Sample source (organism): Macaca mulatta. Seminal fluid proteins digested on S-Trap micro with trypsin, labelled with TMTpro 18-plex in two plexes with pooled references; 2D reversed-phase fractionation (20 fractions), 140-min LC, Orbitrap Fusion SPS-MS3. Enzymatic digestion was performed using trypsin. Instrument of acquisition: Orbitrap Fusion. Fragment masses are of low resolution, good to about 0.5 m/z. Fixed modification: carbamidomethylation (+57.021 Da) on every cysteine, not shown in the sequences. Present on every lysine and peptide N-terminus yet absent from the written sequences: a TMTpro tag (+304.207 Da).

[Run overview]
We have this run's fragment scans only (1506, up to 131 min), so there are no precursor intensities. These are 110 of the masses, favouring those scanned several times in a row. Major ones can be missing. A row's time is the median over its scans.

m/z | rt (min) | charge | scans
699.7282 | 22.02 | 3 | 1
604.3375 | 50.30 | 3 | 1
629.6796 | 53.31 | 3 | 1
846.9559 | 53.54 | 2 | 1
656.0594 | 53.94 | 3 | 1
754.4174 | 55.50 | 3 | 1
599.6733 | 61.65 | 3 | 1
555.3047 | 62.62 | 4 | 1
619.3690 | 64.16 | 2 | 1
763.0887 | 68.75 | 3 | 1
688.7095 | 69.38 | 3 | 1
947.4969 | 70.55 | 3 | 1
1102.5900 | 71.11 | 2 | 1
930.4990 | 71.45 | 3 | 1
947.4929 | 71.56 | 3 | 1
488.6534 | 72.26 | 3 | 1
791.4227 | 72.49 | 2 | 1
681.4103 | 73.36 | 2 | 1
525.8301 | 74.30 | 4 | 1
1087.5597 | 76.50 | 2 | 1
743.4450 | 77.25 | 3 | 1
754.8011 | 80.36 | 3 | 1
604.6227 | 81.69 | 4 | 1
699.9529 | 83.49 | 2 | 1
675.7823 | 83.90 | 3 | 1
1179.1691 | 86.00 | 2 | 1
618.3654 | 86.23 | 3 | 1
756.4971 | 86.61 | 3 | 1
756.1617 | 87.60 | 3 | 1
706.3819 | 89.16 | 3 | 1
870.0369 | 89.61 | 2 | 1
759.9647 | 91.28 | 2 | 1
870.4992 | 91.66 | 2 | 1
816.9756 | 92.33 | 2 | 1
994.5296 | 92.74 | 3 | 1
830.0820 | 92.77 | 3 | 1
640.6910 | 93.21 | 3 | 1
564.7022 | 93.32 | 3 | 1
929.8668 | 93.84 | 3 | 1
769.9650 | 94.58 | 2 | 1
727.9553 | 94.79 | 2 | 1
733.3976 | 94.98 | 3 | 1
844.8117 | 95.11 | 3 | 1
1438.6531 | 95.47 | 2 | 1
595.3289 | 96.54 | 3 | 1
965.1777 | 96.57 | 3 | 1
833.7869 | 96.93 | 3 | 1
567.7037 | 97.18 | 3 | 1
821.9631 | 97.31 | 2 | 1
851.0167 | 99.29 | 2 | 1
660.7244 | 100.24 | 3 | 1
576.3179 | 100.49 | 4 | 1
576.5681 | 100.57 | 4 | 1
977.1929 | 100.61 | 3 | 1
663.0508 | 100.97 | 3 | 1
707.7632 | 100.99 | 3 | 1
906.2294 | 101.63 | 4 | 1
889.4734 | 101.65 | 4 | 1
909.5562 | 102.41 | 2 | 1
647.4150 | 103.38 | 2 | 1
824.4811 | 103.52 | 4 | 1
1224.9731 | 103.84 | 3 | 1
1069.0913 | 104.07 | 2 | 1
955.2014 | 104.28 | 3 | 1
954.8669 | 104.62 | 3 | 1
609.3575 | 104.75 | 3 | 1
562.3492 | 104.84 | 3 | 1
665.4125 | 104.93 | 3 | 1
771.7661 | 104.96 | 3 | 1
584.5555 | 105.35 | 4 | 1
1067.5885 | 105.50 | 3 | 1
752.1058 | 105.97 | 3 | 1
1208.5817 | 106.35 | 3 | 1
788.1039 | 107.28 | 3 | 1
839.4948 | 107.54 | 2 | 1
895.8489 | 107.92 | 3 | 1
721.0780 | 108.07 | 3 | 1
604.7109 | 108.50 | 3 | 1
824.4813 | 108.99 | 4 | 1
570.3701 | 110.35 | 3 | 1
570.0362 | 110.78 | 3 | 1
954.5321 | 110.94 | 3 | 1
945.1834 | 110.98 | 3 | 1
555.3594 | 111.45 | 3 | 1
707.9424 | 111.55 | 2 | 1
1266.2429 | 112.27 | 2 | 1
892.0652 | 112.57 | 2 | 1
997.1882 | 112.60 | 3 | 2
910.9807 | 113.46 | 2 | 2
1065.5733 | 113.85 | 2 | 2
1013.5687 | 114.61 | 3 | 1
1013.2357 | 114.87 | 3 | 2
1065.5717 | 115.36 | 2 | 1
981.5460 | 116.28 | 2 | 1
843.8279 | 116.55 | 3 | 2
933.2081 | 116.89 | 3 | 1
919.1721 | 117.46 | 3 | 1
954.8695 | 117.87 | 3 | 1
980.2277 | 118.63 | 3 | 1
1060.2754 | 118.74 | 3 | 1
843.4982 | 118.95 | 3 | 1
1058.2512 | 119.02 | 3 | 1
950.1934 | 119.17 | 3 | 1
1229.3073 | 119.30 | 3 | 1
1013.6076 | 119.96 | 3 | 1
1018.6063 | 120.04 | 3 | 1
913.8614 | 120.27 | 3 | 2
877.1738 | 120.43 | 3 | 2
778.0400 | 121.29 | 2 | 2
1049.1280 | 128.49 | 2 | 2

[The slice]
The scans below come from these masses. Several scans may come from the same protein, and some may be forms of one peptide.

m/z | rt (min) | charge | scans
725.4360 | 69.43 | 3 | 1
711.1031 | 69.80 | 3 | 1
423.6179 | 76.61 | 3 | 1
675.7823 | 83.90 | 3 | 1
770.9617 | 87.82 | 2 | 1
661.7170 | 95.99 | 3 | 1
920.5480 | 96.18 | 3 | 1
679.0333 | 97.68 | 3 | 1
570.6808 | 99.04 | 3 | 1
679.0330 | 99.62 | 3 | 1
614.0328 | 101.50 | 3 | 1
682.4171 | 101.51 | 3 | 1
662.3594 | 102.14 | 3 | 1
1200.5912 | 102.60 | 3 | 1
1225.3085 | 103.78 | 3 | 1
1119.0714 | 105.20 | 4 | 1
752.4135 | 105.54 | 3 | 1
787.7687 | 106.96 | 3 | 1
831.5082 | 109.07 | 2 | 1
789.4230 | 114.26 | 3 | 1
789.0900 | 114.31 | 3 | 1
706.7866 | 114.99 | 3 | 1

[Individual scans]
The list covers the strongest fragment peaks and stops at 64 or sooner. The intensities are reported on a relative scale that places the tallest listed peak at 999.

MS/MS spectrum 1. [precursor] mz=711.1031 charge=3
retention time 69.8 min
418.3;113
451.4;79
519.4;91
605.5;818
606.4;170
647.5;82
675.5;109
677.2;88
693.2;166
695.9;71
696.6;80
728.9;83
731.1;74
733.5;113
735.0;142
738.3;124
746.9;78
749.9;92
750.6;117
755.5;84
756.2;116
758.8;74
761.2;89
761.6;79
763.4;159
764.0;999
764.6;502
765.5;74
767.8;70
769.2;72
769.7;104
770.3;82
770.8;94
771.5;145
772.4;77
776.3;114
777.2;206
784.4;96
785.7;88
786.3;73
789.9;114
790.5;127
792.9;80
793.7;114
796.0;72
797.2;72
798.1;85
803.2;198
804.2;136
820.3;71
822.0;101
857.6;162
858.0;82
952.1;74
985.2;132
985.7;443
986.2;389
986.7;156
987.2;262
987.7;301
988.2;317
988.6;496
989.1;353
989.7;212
Labelled peaks:
* 451.4 = y1 +K
* 605.5 = y3 +PG
* 728.9 = y7^2
* 822.0 = y8^2 +W
* 857.6 = y9^2 +A
* 418.3 = b1 +L
* 675.5 = b3 +AW
* 764.0 = b7^2
* 647.5 = y6^2 or a3
* 606.4 = y3+i
Best match: LAWYQQKPGK (confident)

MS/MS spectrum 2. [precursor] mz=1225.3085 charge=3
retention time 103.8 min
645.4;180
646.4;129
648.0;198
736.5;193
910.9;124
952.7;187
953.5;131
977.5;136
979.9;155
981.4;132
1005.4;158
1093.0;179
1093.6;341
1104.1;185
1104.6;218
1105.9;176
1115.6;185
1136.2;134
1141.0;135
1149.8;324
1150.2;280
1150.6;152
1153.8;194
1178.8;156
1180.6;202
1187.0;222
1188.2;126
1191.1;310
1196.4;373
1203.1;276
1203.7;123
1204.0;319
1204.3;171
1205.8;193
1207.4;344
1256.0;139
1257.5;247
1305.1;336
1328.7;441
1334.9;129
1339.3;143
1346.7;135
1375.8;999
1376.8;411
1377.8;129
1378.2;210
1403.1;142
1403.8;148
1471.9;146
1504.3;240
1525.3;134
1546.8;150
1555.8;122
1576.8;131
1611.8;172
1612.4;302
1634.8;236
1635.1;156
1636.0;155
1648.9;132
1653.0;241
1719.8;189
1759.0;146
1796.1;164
Labelled peaks:
* 952.7 = y6
* 1115.6 = y7 +Y
* 1375.8 = y9 +PY
* 1648.9 = y11 +CL
* 1796.1 = y12 +M[+15.9949]
* 1136.2 = y17^2
* 1334.9 = y21^2
* 1005.4 = b5
* 1104.6 = b6 +V
* 645.4 = b8^2 +QG
* 1653.0 = b11 +ISY
* 910.9 = b13^2 +PA
* 1149.8 = b17^2
* 1611.8 = b25^2
* 1634.8 = b11-H2O
* 1093.0 = b16^2 or y16^2
* 1471.9 = y10-NH3 or b10-H2O
* 953.5 = y6+i
* 1376.8 = y9+i
Best match: WIYTHVQGISYPAGM[+15.9949]CLPYYSTSIIK isolated at M+1 (leaning); WIYTHVQ[+0.9840]GISYPAGM[+15.9949]CLPYYSTSIIK (doubtful)
Either deamidation, or the instrument picked a heavier isotope.

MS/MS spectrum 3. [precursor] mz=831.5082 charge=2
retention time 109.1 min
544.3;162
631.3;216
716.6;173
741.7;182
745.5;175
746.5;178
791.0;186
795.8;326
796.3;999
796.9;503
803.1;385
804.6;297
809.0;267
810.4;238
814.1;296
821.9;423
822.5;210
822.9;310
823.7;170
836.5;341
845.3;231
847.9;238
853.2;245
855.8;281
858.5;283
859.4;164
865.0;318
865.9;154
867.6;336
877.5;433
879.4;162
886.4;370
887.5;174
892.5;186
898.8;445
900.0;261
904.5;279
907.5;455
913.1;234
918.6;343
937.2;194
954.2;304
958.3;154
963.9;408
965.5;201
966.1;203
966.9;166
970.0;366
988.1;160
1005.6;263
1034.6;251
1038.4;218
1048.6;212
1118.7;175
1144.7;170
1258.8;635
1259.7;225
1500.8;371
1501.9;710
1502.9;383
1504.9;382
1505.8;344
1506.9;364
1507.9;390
Labelled peaks:
* 544.3 = y6
* 804.6 = y8 +FL
* 1144.7 = y11 +LNI
* 1258.8 = y12 +N
* 631.3 = b3 +VNL
* 745.5 = b4 +N
* 858.5 = b5 +I
* 1005.6 = b6 +F
* 1118.7 = b7 +L
* 822.5 = p-H2O^2
* 859.4 = b5+i
* 1259.7 = y12+i
Best match: VNLNIFLLGAAGR (fairly confident)

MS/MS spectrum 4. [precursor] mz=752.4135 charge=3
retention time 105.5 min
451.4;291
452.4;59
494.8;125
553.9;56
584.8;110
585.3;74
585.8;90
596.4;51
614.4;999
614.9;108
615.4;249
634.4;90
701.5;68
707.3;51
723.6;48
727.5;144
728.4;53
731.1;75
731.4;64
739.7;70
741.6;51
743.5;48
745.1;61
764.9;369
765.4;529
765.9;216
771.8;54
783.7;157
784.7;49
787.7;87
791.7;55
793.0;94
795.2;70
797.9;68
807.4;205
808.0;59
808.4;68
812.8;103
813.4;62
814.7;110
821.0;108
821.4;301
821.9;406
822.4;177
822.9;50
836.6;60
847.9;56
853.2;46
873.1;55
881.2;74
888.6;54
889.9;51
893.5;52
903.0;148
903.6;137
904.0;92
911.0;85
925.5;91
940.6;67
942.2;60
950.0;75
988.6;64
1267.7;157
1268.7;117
Labelled peaks:
* 451.4 = y1 +K
* 614.4 = y2 +Y
* 727.5 = y3 +I
* 988.6 = y5 +NM[+15.9949]
* 494.8 = y5^2
* 797.9 = y10^2
* 584.8 = b7^2
* 1267.7 = b8 +V
* 634.4 = b8^2
* 764.9 = b10^2 +NM[+15.9949]
* 821.9 = b11^2 +I
* 903.0 = b12^2 +Y
* 596.4 = y2-H2O
* 452.4 = y1+i
* 728.4 = y3+i
* 1268.7 = b8+i
Best match: IWGM[+15.9949]VNFVNM[+15.9949]IYK (confident)

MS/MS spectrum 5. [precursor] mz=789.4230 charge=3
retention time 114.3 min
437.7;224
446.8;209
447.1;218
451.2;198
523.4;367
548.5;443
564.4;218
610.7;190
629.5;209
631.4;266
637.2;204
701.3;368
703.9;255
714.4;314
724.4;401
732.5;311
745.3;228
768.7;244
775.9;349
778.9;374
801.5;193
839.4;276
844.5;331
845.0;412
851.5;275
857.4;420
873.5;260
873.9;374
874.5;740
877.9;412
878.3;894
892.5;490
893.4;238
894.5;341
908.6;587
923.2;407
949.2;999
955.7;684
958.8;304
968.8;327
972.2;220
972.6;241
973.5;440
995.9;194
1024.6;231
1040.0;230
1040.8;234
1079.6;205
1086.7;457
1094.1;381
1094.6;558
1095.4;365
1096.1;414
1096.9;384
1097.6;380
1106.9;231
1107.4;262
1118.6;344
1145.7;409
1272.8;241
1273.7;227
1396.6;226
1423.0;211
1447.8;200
Labelled peaks:
* 523.4 = y4
* 874.5 = y7 +DHV
* 437.7 = y7^2
* 973.5 = y8 +V
* 1086.7 = y9 +L
* 1272.8 = y10 +W
* 637.2 = y10^2
* 732.5 = b4
* 892.5 = b5 +C
* 446.8 = b5^2
* 1094.6 = b7 +MA
* 1040.0 = b15^2
* 1096.1 = b16^2 +I
* 893.4 = b5+i
* 1095.4 = b7+i
* 1273.7 = y10+i
Best match: LNSLCMAWLVDHVYAIR[+0.9840] (leaning)

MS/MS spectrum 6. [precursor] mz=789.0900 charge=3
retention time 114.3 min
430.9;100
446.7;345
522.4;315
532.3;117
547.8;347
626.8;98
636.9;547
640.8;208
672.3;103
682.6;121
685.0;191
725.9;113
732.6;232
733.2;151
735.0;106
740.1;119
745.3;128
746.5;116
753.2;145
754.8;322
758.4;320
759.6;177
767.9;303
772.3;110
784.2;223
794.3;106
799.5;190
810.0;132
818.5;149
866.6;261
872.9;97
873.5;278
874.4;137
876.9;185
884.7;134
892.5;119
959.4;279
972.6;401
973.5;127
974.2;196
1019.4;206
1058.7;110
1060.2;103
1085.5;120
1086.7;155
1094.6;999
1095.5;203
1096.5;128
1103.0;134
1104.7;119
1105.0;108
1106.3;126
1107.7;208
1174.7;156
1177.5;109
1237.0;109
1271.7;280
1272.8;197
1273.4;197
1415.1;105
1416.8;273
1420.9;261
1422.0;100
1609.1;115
Labelled peaks:
* 522.4 = y4
* 758.4 = y6 +HV
* 873.5 = y7 +D
* 972.6 = y8 +V
* 1271.7 = y10 +WL
* 532.3 = b2 +LN
* 732.6 = b4 +SL
* 892.5 = b5 +C
* 1094.6 = b7 +MA
* 547.8 = b7^2
* 640.8 = b8^2 +W
* 872.9 = b12^2
* 874.4 = y7+i
* 973.5 = y8+i
* 1095.5 = b7+i
* 1272.8 = y10+i
Best match: LNSLCMAWLVDHVYAIR (confident)

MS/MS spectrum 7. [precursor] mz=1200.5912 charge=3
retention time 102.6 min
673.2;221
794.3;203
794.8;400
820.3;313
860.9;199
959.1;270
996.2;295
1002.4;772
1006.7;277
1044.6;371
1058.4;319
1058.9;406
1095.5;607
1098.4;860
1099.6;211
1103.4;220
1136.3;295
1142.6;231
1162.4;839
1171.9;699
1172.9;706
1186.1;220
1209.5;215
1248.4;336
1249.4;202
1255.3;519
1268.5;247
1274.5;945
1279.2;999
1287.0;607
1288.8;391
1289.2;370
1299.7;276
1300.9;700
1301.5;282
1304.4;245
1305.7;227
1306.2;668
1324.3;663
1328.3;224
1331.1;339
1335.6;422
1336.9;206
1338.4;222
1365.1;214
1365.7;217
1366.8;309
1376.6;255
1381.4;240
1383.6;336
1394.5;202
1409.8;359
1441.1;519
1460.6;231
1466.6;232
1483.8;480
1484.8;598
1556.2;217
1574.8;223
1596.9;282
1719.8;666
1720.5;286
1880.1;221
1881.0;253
Labelled peaks: -
Best match: no confident match

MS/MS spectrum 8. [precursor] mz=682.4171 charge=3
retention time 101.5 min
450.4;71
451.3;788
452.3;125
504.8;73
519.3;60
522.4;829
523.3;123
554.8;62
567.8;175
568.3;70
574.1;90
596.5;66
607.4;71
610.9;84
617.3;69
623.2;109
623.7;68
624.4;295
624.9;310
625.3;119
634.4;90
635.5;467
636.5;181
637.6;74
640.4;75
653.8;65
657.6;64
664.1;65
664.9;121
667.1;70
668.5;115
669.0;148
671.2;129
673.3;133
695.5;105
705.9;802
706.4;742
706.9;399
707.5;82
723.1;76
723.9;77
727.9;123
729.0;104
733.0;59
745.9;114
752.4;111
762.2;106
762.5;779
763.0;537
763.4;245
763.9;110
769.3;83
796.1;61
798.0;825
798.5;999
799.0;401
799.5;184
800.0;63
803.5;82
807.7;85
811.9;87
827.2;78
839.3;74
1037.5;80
Labelled peaks:
* 451.3 = y1 +K
* 522.4 = y2 +A
* 635.5 = y3 +L
* 798.5 = y4 +Y
* 504.8 = y6^2 +PL
* 733.0 = y10^2
* 1037.5 = b6
* 519.3 = b6^2
* 567.8 = b7^2 +P
* 624.4 = b8^2 +L
* 705.9 = b9^2 +Y
* 762.5 = b10^2 +L
* 798.0 = b11^2 +A
* 723.9 = y10-H2O^2
* 452.3 = y1+i
* 523.3 = y2+i
* 636.5 = y3+i
Best match: YLLQTNPLYLAK (confident)

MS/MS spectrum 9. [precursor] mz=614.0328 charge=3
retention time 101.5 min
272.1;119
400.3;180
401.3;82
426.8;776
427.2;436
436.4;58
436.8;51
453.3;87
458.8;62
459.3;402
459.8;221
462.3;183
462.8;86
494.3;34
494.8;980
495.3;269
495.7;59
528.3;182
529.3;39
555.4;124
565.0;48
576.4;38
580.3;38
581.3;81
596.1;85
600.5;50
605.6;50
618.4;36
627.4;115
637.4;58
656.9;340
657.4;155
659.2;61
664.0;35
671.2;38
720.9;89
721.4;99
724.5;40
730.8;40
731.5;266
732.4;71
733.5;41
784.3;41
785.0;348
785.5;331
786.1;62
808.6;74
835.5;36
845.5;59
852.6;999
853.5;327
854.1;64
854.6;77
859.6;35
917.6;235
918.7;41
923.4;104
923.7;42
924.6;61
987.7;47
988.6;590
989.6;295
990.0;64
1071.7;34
Labelled peaks:
* 272.1 = y2 +PR
* 400.3 = y3 +Q
* 528.3 = y4 +Q
* 627.4 = y5 +V
* 852.6 = y7 +PQ
* 426.8 = y7^2
* 923.4 = y8 +A
* 462.3 = y8^2
* 555.4 = y9^2 +W
* 618.4 = b3 +LLS
* 731.5 = b4 +L
* 917.6 = b5 +W
* 459.3 = b5^2
* 988.6 = b6 +A
* 494.8 = b6^2
* 656.9 = b9^2 +PQV
* 721.4 = b10^2 +Q
* 785.0 = b11^2 +Q
* 835.5 = y7-NH3
* 600.5 = b3-H2O
* 529.3 = y4+i
* 732.4 = b4+i
* 853.5 = y7+i
* 918.7 = b5+i
* 989.6 = b6+i
Best match: LLSLWAPQVQQPR (confident)

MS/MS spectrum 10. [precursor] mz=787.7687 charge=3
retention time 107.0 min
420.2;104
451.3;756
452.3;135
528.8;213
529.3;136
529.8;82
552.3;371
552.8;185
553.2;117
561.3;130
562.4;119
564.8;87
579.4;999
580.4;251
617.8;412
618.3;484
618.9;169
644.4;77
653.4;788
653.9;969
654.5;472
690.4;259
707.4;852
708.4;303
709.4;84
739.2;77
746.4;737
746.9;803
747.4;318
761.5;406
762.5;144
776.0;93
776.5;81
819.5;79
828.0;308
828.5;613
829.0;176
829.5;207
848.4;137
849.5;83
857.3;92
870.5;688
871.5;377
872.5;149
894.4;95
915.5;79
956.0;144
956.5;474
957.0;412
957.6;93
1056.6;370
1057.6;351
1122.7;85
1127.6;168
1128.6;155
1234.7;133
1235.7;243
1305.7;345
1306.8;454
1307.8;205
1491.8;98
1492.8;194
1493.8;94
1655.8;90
Labelled peaks:
* 451.3 = y1 +K
* 579.4 = y2 +Q
* 707.4 = y3 +Q
* 870.5 = y4 +Y
* 1056.6 = y5 +W
* 528.8 = y5^2
* 1127.6 = y6 +A
* 857.3 = y11^2
* 761.5 = b5
* 848.4 = b6 +S
* 1234.7 = b9 +SWL
* 618.3 = b9^2
* 1305.7 = b10 +A
* 653.4 = b10^2
* 1491.8 = b11 +W
* 746.4 = b11^2
* 828.0 = b12^2 +Y
* 956.5 = b14^2 +QQ
* 690.4 = y3-NH3
* 552.3 = b8-H2O^2
* 644.4 = b10-H2O^2
* 561.3 = b8^2 or y2-H2O
* 452.3 = y1+i
* 580.4 = y2+i
* 708.4 = y3+i
* 762.5 = b5+i
* 849.5 = b6+i
* 871.5 = y4+i
Best match: ASQGISSWLAWYQQK (confident)

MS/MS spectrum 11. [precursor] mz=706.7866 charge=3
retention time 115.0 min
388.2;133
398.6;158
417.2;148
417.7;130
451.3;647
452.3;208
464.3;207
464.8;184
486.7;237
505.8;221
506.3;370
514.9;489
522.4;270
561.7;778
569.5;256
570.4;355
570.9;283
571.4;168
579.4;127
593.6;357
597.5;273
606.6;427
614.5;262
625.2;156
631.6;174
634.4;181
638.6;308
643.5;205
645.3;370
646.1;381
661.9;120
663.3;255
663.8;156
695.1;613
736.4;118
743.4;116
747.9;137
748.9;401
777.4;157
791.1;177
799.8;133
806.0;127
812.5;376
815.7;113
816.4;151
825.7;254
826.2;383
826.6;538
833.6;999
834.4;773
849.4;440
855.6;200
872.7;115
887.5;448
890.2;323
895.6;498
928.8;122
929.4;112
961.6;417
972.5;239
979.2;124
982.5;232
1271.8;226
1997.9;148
Labelled peaks:
* 451.3 = y1 +K
* 522.4 = y2 +A
* 736.4 = y4 +LT
* 833.6 = y5 +P
* 417.2 = y5^2
* 961.6 = y6 +Q
* 743.4 = b4
* 464.3 = b6^2 +LA
* 514.9 = b7^2 +T
* 579.4 = b8^2 +E
* 643.5 = b9^2 +Q
* 748.9 = b11^2 +PL
* 815.7 = y5-H2O
* 816.4 = y5-NH3
* 505.8 = b7-H2O^2
* 570.4 = b8-H2O^2
* 634.4 = b9-H2O^2
* 825.7 = b13-H2O^2
* 452.3 = y1+i
Best match: LLVILATEQPLTAK (confident)

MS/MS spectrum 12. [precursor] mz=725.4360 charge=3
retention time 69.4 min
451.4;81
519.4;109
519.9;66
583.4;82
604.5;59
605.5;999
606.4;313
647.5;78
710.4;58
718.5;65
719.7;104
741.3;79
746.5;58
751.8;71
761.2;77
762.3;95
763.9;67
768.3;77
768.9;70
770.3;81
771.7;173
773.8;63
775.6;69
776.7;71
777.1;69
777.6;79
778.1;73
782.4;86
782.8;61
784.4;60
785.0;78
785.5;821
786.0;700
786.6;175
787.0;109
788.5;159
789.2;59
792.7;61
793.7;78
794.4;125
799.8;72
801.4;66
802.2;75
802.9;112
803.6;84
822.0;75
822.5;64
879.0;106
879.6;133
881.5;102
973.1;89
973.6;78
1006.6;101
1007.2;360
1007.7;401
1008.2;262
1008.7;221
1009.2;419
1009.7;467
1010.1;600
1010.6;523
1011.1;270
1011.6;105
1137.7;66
Labelled peaks:
* 451.4 = y1 +K
* 605.5 = y3 +PG
* 519.4 = y4^2 +K
* 583.4 = y5^2 +Q
* 647.5 = y6^2 +Q
* 822.0 = y8^2 +WY
* 879.0 = y9^2 +N
* 718.5 = b3 +LNW
* 881.5 = b4 +Y
* 1009.7 = b5 +Q
* 1137.7 = b6 +Q
* 785.5 = b7^2 +K
* 719.7 = p-H2O^3
* 606.4 = y3+i
Best match: LNWYQQKPGK (confident)

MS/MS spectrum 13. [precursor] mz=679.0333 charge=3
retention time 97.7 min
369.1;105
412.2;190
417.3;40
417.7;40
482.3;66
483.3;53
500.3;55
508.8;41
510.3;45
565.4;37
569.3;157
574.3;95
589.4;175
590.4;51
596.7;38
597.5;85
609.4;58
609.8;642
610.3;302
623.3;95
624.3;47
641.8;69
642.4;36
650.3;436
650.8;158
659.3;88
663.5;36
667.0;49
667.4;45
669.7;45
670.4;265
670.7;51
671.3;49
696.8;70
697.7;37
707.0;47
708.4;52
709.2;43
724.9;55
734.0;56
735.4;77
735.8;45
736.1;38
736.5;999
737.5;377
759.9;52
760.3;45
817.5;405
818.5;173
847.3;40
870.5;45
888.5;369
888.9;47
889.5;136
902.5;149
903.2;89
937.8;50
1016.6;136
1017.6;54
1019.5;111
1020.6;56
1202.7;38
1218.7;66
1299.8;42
Labelled peaks:
* 369.1 = y3 +HGR
* 482.3 = y4 +I
* 569.3 = y5 +S
* 670.4 = y6 +T
* 817.5 = y7 +F
* 888.5 = y8 +A
* 1016.6 = y9 +Q
* 508.8 = y9^2
* 1202.7 = y10 +W
* 1299.8 = y11 +P
* 650.3 = y11^2
* 589.4 = b3 +LGN
* 736.5 = b4 +F
* 1019.5 = b6 +PW
* 574.3 = b7^2 +Q
* 1218.7 = b8 +A
* 609.8 = b8^2
* 734.0 = b10^2 +FT
* 902.5 = b13^2 +SIH
* 724.9 = b10-H2O^2
* 590.4 = b3+i
* 737.5 = b4+i
* 818.5 = y7+i
* 1017.6 = y9+i
* 1020.6 = b6+i
Best match: LGNFPWQAFTSIHGR (confident)

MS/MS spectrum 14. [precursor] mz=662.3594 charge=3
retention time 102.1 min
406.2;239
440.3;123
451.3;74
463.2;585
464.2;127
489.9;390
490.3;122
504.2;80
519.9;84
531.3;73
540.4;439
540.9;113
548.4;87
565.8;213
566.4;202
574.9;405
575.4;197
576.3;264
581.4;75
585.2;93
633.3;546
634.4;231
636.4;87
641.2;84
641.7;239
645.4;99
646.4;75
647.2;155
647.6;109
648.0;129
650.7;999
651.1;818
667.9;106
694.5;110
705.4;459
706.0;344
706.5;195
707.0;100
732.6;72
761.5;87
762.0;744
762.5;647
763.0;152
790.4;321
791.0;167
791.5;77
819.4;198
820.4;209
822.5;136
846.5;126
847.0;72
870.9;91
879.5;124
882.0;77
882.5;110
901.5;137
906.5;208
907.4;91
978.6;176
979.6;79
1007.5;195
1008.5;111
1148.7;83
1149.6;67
Labelled peaks:
* 406.2 = y3 +CAR
* 463.2 = y4 +G
* 576.3 = y5 +L
* 633.3 = y6 +G
* 819.4 = y7 +W
* 906.5 = y8 +S
* 1007.5 = y9 +T
* 504.2 = y9^2
* 581.4 = b2 +YI
* 694.5 = b3 +L
* 822.5 = b4 +Q
* 879.5 = b5 +G
* 978.6 = b6 +V
* 489.9 = b6^2
* 540.4 = b7^2 +T
* 705.4 = b10^2 +SWG
* 762.0 = b11^2 +L
* 790.4 = b12^2 +G
* 531.3 = b7-H2O^2
* 1148.7 = b8-H2O
* 574.9 = b8-H2O^2
* 667.9 = b9-H2O^2
* 440.3 = a1
* 464.2 = y4+i
* 634.4 = y6+i
* 907.4 = y8+i
* 979.6 = b6+i
* 1008.5 = y9+i
* 1149.6 = b8-H2O+i
Best match: YILQGVTSWGLGCAR (confident)

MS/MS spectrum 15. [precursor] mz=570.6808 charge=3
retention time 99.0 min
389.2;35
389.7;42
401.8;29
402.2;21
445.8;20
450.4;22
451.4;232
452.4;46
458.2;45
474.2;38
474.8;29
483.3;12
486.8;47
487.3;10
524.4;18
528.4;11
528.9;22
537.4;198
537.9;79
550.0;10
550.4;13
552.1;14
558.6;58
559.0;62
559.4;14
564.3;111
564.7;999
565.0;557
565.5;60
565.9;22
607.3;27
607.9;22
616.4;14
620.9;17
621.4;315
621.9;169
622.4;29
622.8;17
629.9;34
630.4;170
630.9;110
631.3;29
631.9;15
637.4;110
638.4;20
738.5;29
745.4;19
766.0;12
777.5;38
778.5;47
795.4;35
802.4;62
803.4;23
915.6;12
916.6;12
Labelled peaks:
* 451.4 = y1 +K
* 637.4 = y2 +W
* 738.5 = y3 +T
* 795.4 = y4 +G
* 802.4 = b5
* 401.8 = b5^2
* 486.8 = b7^2 +LG
* 537.4 = b8^2 +T
* 630.4 = b9^2 +W
* 621.4 = b9-H2O^2
* 564.7 = p-H2O^3
* 452.4 = y1+i
* 638.4 = y2+i
* 803.4 = b5+i
Best match: MPIVGLGTWK (confident)

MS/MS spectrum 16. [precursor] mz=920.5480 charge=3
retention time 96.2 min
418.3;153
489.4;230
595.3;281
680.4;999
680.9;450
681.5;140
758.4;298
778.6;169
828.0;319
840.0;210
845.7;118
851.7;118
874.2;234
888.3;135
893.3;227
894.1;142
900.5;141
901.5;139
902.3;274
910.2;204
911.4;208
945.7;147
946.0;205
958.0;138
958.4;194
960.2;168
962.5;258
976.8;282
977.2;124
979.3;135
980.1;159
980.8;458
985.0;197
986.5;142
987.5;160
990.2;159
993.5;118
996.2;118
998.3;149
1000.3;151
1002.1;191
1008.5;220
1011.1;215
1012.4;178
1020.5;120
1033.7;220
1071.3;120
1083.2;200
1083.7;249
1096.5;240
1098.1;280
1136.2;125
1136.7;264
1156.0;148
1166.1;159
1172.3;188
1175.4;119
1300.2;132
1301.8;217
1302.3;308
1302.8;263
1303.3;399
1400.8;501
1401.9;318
Labelled peaks:
* 595.3 = y3 +GSK
* 758.4 = y4 +Y
* 1400.8 = y10
* 1136.2 = y15^2
* 418.3 = b1 +L
* 489.4 = b2 +A
* 680.4 = b7^2
* 778.6 = b9^2 +PV
* 828.0 = b10^2 +V
* 1002.1 = b13^2 +AEF
* 1083.2 = b14^2 +Y
* 1401.9 = y10+i
Best match: LAPNNLKPVVAEFYGSK (confident)

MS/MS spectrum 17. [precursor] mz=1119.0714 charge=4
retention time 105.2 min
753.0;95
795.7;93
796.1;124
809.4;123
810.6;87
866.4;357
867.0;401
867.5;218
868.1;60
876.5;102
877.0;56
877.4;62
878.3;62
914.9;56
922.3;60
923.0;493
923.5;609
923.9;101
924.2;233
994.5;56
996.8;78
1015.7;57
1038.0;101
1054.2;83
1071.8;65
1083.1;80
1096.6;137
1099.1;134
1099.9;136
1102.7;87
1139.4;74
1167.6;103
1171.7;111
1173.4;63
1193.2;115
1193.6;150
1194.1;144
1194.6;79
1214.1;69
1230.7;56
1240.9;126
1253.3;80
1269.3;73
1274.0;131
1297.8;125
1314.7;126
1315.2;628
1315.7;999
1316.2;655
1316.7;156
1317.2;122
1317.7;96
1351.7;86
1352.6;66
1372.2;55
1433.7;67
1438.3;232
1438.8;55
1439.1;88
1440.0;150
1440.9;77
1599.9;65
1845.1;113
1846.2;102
Labelled peaks:
* 876.5 = y9^2
* 1193.2 = y14^2
* 796.1 = y14^3
* 1315.2 = y16^2 +PF
* 914.9 = y17^3 +I
* 1297.8 = y24^3
* 1015.7 = b3 +DYK
* 753.0 = b7^2
* 809.4 = b8^2 +L
* 866.4 = b9^2 +N
* 1845.1 = b10 +I
* 923.5 = b10^2
* 1230.7 = b15^2
* 1599.9 = b8-H2O
* 1846.2 = b10+i
Best match: DYKPTCMLNIPFPCNFDDFQFCGNKK (fairly confident)

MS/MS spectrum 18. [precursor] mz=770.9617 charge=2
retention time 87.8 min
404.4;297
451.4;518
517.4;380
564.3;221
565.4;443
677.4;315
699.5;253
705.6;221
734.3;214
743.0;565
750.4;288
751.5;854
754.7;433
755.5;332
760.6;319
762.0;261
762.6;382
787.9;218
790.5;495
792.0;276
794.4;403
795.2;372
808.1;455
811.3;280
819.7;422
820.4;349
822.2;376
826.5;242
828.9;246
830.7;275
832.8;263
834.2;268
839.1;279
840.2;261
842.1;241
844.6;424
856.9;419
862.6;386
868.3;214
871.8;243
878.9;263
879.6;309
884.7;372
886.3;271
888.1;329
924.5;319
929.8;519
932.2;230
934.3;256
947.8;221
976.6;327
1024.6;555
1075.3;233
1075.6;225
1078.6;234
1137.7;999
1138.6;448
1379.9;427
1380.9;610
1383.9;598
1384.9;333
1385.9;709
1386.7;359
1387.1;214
Labelled peaks:
* 451.4 = y1 +K
* 565.4 = y2 +N
* 751.5 = y3 +W
* 1024.6 = y5 +CI
* 1137.7 = y6 +L
* 404.4 = b1 +V
* 517.4 = b2 +L
* 677.4 = b3 +C
* 790.5 = b4 +I
* 976.6 = b5 +W
* 762.0 = p-H2O^2
* 1138.6 = y6+i
Best match: VLCIWNK (confident)

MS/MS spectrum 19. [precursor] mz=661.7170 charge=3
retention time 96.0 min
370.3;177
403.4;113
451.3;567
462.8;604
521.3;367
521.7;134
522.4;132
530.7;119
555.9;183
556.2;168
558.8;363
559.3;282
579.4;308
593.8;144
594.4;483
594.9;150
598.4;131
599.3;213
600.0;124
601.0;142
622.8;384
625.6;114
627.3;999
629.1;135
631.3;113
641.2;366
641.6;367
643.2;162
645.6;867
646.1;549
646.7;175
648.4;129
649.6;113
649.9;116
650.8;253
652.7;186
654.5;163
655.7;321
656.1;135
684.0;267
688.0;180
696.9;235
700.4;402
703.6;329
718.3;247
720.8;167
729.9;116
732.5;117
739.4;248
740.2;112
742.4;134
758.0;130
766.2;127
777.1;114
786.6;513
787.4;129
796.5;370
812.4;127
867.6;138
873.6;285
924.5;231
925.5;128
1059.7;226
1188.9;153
Labelled peaks:
* 451.3 = y1 +K
* 579.4 = y2 +Q
* 739.4 = y3 +C
* 370.3 = y3^2
* 796.5 = y4 +G
* 867.6 = y5 +A
* 924.5 = y6 +G
* 462.8 = y6^2
* 555.9 = y7^2 +W
* 599.3 = y8^2 +S
* 786.6 = b5
* 873.6 = b6 +S
* 1059.7 = b7 +W
* 530.7 = b7^2
* 558.8 = b8^2 +G
* 594.4 = b9^2 +A
* 622.8 = b10^2 +G
* 521.3 = b7-H2O^2
* 758.0 = b12-H2O^2
* 655.7 = p-H2O^3
* 925.5 = y6+i
Best match: LVGLVSWGAGCQK (confident)

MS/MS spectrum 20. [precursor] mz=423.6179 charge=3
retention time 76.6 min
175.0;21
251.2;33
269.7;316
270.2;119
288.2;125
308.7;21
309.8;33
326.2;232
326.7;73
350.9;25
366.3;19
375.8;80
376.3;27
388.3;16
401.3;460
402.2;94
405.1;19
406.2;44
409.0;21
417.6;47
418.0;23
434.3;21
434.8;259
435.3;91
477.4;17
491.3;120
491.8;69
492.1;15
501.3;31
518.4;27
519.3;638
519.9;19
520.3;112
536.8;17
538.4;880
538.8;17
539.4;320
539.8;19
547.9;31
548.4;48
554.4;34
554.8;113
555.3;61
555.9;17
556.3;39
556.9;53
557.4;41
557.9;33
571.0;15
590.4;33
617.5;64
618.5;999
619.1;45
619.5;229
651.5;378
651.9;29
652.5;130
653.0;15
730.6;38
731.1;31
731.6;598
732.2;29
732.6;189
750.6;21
Labelled peaks:
* 288.2 = y2 +LR
* 401.3 = y3 +L
* 538.4 = y4 +H
* 269.7 = y4^2
* 651.5 = y5 +L
* 326.2 = y5^2
* 750.6 = y6 +V
* 375.8 = y6^2
* 406.2 = b1 +T
* 519.3 = b2 +L
* 618.5 = b3 +V
* 731.6 = b4 +L
* 434.8 = b5^2 +H
* 547.9 = b7^2 +LL
* 590.4 = a3
* 491.3 = b6^2 or a2
* 402.2 = y3+i
Best match: TLVLHLLR (confident)

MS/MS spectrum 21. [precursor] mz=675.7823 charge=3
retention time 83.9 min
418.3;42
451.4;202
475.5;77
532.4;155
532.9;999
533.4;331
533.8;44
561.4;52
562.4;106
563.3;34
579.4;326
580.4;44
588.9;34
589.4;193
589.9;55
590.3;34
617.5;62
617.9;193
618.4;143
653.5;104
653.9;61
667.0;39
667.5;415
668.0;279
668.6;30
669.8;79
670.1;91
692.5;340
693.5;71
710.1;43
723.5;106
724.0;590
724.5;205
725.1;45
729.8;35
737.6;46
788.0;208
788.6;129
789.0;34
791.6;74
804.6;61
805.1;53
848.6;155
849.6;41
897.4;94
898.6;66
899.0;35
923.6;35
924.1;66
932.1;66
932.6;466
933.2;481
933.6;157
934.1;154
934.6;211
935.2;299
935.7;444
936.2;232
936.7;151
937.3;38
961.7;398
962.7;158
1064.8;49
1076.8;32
Labelled peaks:
* 451.4 = y1 +K
* 579.4 = y2 +Q
* 692.5 = y3 +L
* 791.6 = y4 +V
* 848.6 = y5 +G
* 961.7 = y6 +L
* 1076.8 = y7 +D
* 804.6 = y9^2 +KV
* 418.3 = b1 +L
* 475.5 = b3^2 +KV
* 1064.8 = b4 +D
* 532.9 = b4^2
* 589.4 = b5^2 +L
* 617.9 = b6^2 +G
* 667.5 = b7^2 +V
* 724.0 = b8^2 +L
* 788.0 = b9^2 +Q
* 561.4 = y2-H2O
* 562.4 = y2-NH3
* 932.6 = b3-NH3
* 670.1 = p-H2O^3
* 563.3 = y2-NH3+i
* 693.5 = y3+i
* 849.6 = y5+i
* 962.7 = y6+i
Best match: LKVDLGVLQK (confident)

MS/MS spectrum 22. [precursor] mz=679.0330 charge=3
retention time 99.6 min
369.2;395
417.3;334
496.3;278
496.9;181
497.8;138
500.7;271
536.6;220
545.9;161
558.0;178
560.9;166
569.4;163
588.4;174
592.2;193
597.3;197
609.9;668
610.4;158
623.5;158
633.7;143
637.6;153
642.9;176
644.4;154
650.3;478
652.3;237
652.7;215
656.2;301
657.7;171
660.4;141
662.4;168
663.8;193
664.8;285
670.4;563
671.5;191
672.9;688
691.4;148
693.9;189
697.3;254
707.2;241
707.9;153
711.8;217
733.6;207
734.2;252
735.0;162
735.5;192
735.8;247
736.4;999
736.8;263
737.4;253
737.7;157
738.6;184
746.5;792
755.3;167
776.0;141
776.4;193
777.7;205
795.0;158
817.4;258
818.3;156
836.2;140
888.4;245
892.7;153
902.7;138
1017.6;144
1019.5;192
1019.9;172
The same precursor as scan 13, but 2 min later. Recurring here: scan 13's b10^2, b13^2, y3, y5, y6, y7, y8 and y11^2.
Labelled peaks:
* 369.2 = y3 +HGR
* 569.4 = y5 +SI
* 670.4 = y6 +T
* 817.4 = y7 +F
* 888.4 = y8 +A
* 650.3 = y11^2 +PWQ
* 736.4 = b4
* 417.3 = b5^2 +P
* 1019.5 = b6 +W
* 609.9 = b8^2 +QA
* 734.2 = b10^2 +FT
* 777.7 = b11^2 +S
* 902.7 = b13^2 +IH
* 652.3 = y6-H2O
* 671.5 = y6+i
* 818.3 = y7+i
Best match: LGNFPWQAFTSIHGR (confident)

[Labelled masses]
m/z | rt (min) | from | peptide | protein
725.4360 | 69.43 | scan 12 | LNWYQQKPGK | a variant or close relative of IGKV1-18
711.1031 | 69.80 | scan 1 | LAWYQQKPGK | IGKV1-18
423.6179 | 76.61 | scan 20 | TLVLHLLR | ADAM7
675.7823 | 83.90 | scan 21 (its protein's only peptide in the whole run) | LKVDLGVLQK | BPIFA2 (rests on one peptide)
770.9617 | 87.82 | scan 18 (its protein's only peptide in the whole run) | VLCIWNK | Disintegrin and metalloproteinase domain-containing protein 20-like (A0A5F8A3L0) (rests on one peptide)
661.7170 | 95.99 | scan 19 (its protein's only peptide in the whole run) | LVGLVSWGAGCQK | PRSS50 (rests on one peptide)
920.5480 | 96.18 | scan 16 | LAPNNLKPVVAEFYGSK | Serotransferrin (F7DHR8)
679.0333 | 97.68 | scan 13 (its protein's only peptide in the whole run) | LGNFPWQAFTSIHGR | C1RL (rests on one peptide)
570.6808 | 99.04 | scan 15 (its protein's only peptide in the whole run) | MPIVGLGTWK | Aldo-keto reductase family 1 member B10 (A0A1D5Q9E4) (rests on one peptide)
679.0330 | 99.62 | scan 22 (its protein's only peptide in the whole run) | LGNFPWQAFTSIHGR | C1RL (rests on one peptide)
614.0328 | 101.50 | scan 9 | LLSLWAPQVQQPR | PAOX
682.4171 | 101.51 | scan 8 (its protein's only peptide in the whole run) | YLLQTNPLYLAK | IQGAP2 (rests on one peptide)
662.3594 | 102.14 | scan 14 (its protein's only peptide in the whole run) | YILQGVTSWGLGCAR | PLG (rests on one peptide)
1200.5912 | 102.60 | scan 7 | unlabelled | -
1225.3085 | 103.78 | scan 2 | WIYTHVQGISYPAGM[+15.9949]CLPYYSTSIIK isolated at M+1 (uncertain) | ADAM7, if the peptide is right
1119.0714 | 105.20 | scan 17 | DYKPTCMLNIPFPCNFDDFQFCGNKK | ADAM7
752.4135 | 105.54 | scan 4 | IWGM[+15.9949]VNFVNM[+15.9949]IYK | ADAM7
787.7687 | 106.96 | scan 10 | ASQGISSWLAWYQQK | IGKV1-18
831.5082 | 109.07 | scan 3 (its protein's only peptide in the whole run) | VNLNIFLLGAAGR | Prominin-like protein 1 (G7MSM0) (rests on one peptide)
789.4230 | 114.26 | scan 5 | LNSLCMAWLVDHVYAIR[+0.9840] (uncertain) | PPP2R1A, if the peptide is right
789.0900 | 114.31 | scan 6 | LNSLCMAWLVDHVYAIR | PPP2R1A
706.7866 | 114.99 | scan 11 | LLVILATEQPLTAK | SIL1

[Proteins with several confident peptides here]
- Scans 1, 10 and 12: 3 peptides of IGKV1-18*01 (IGKV1-18, A0AA48SG75) or of its close relatives.
- Scans 4, 17 and 20: 3 peptides of ADAM metallopeptidase domain 7 (ADAM7, A0A5K1VF20). These scans cover residues 69-76, 226-238 and 384-409 of its 776 residues. Scan 2 may belong here too.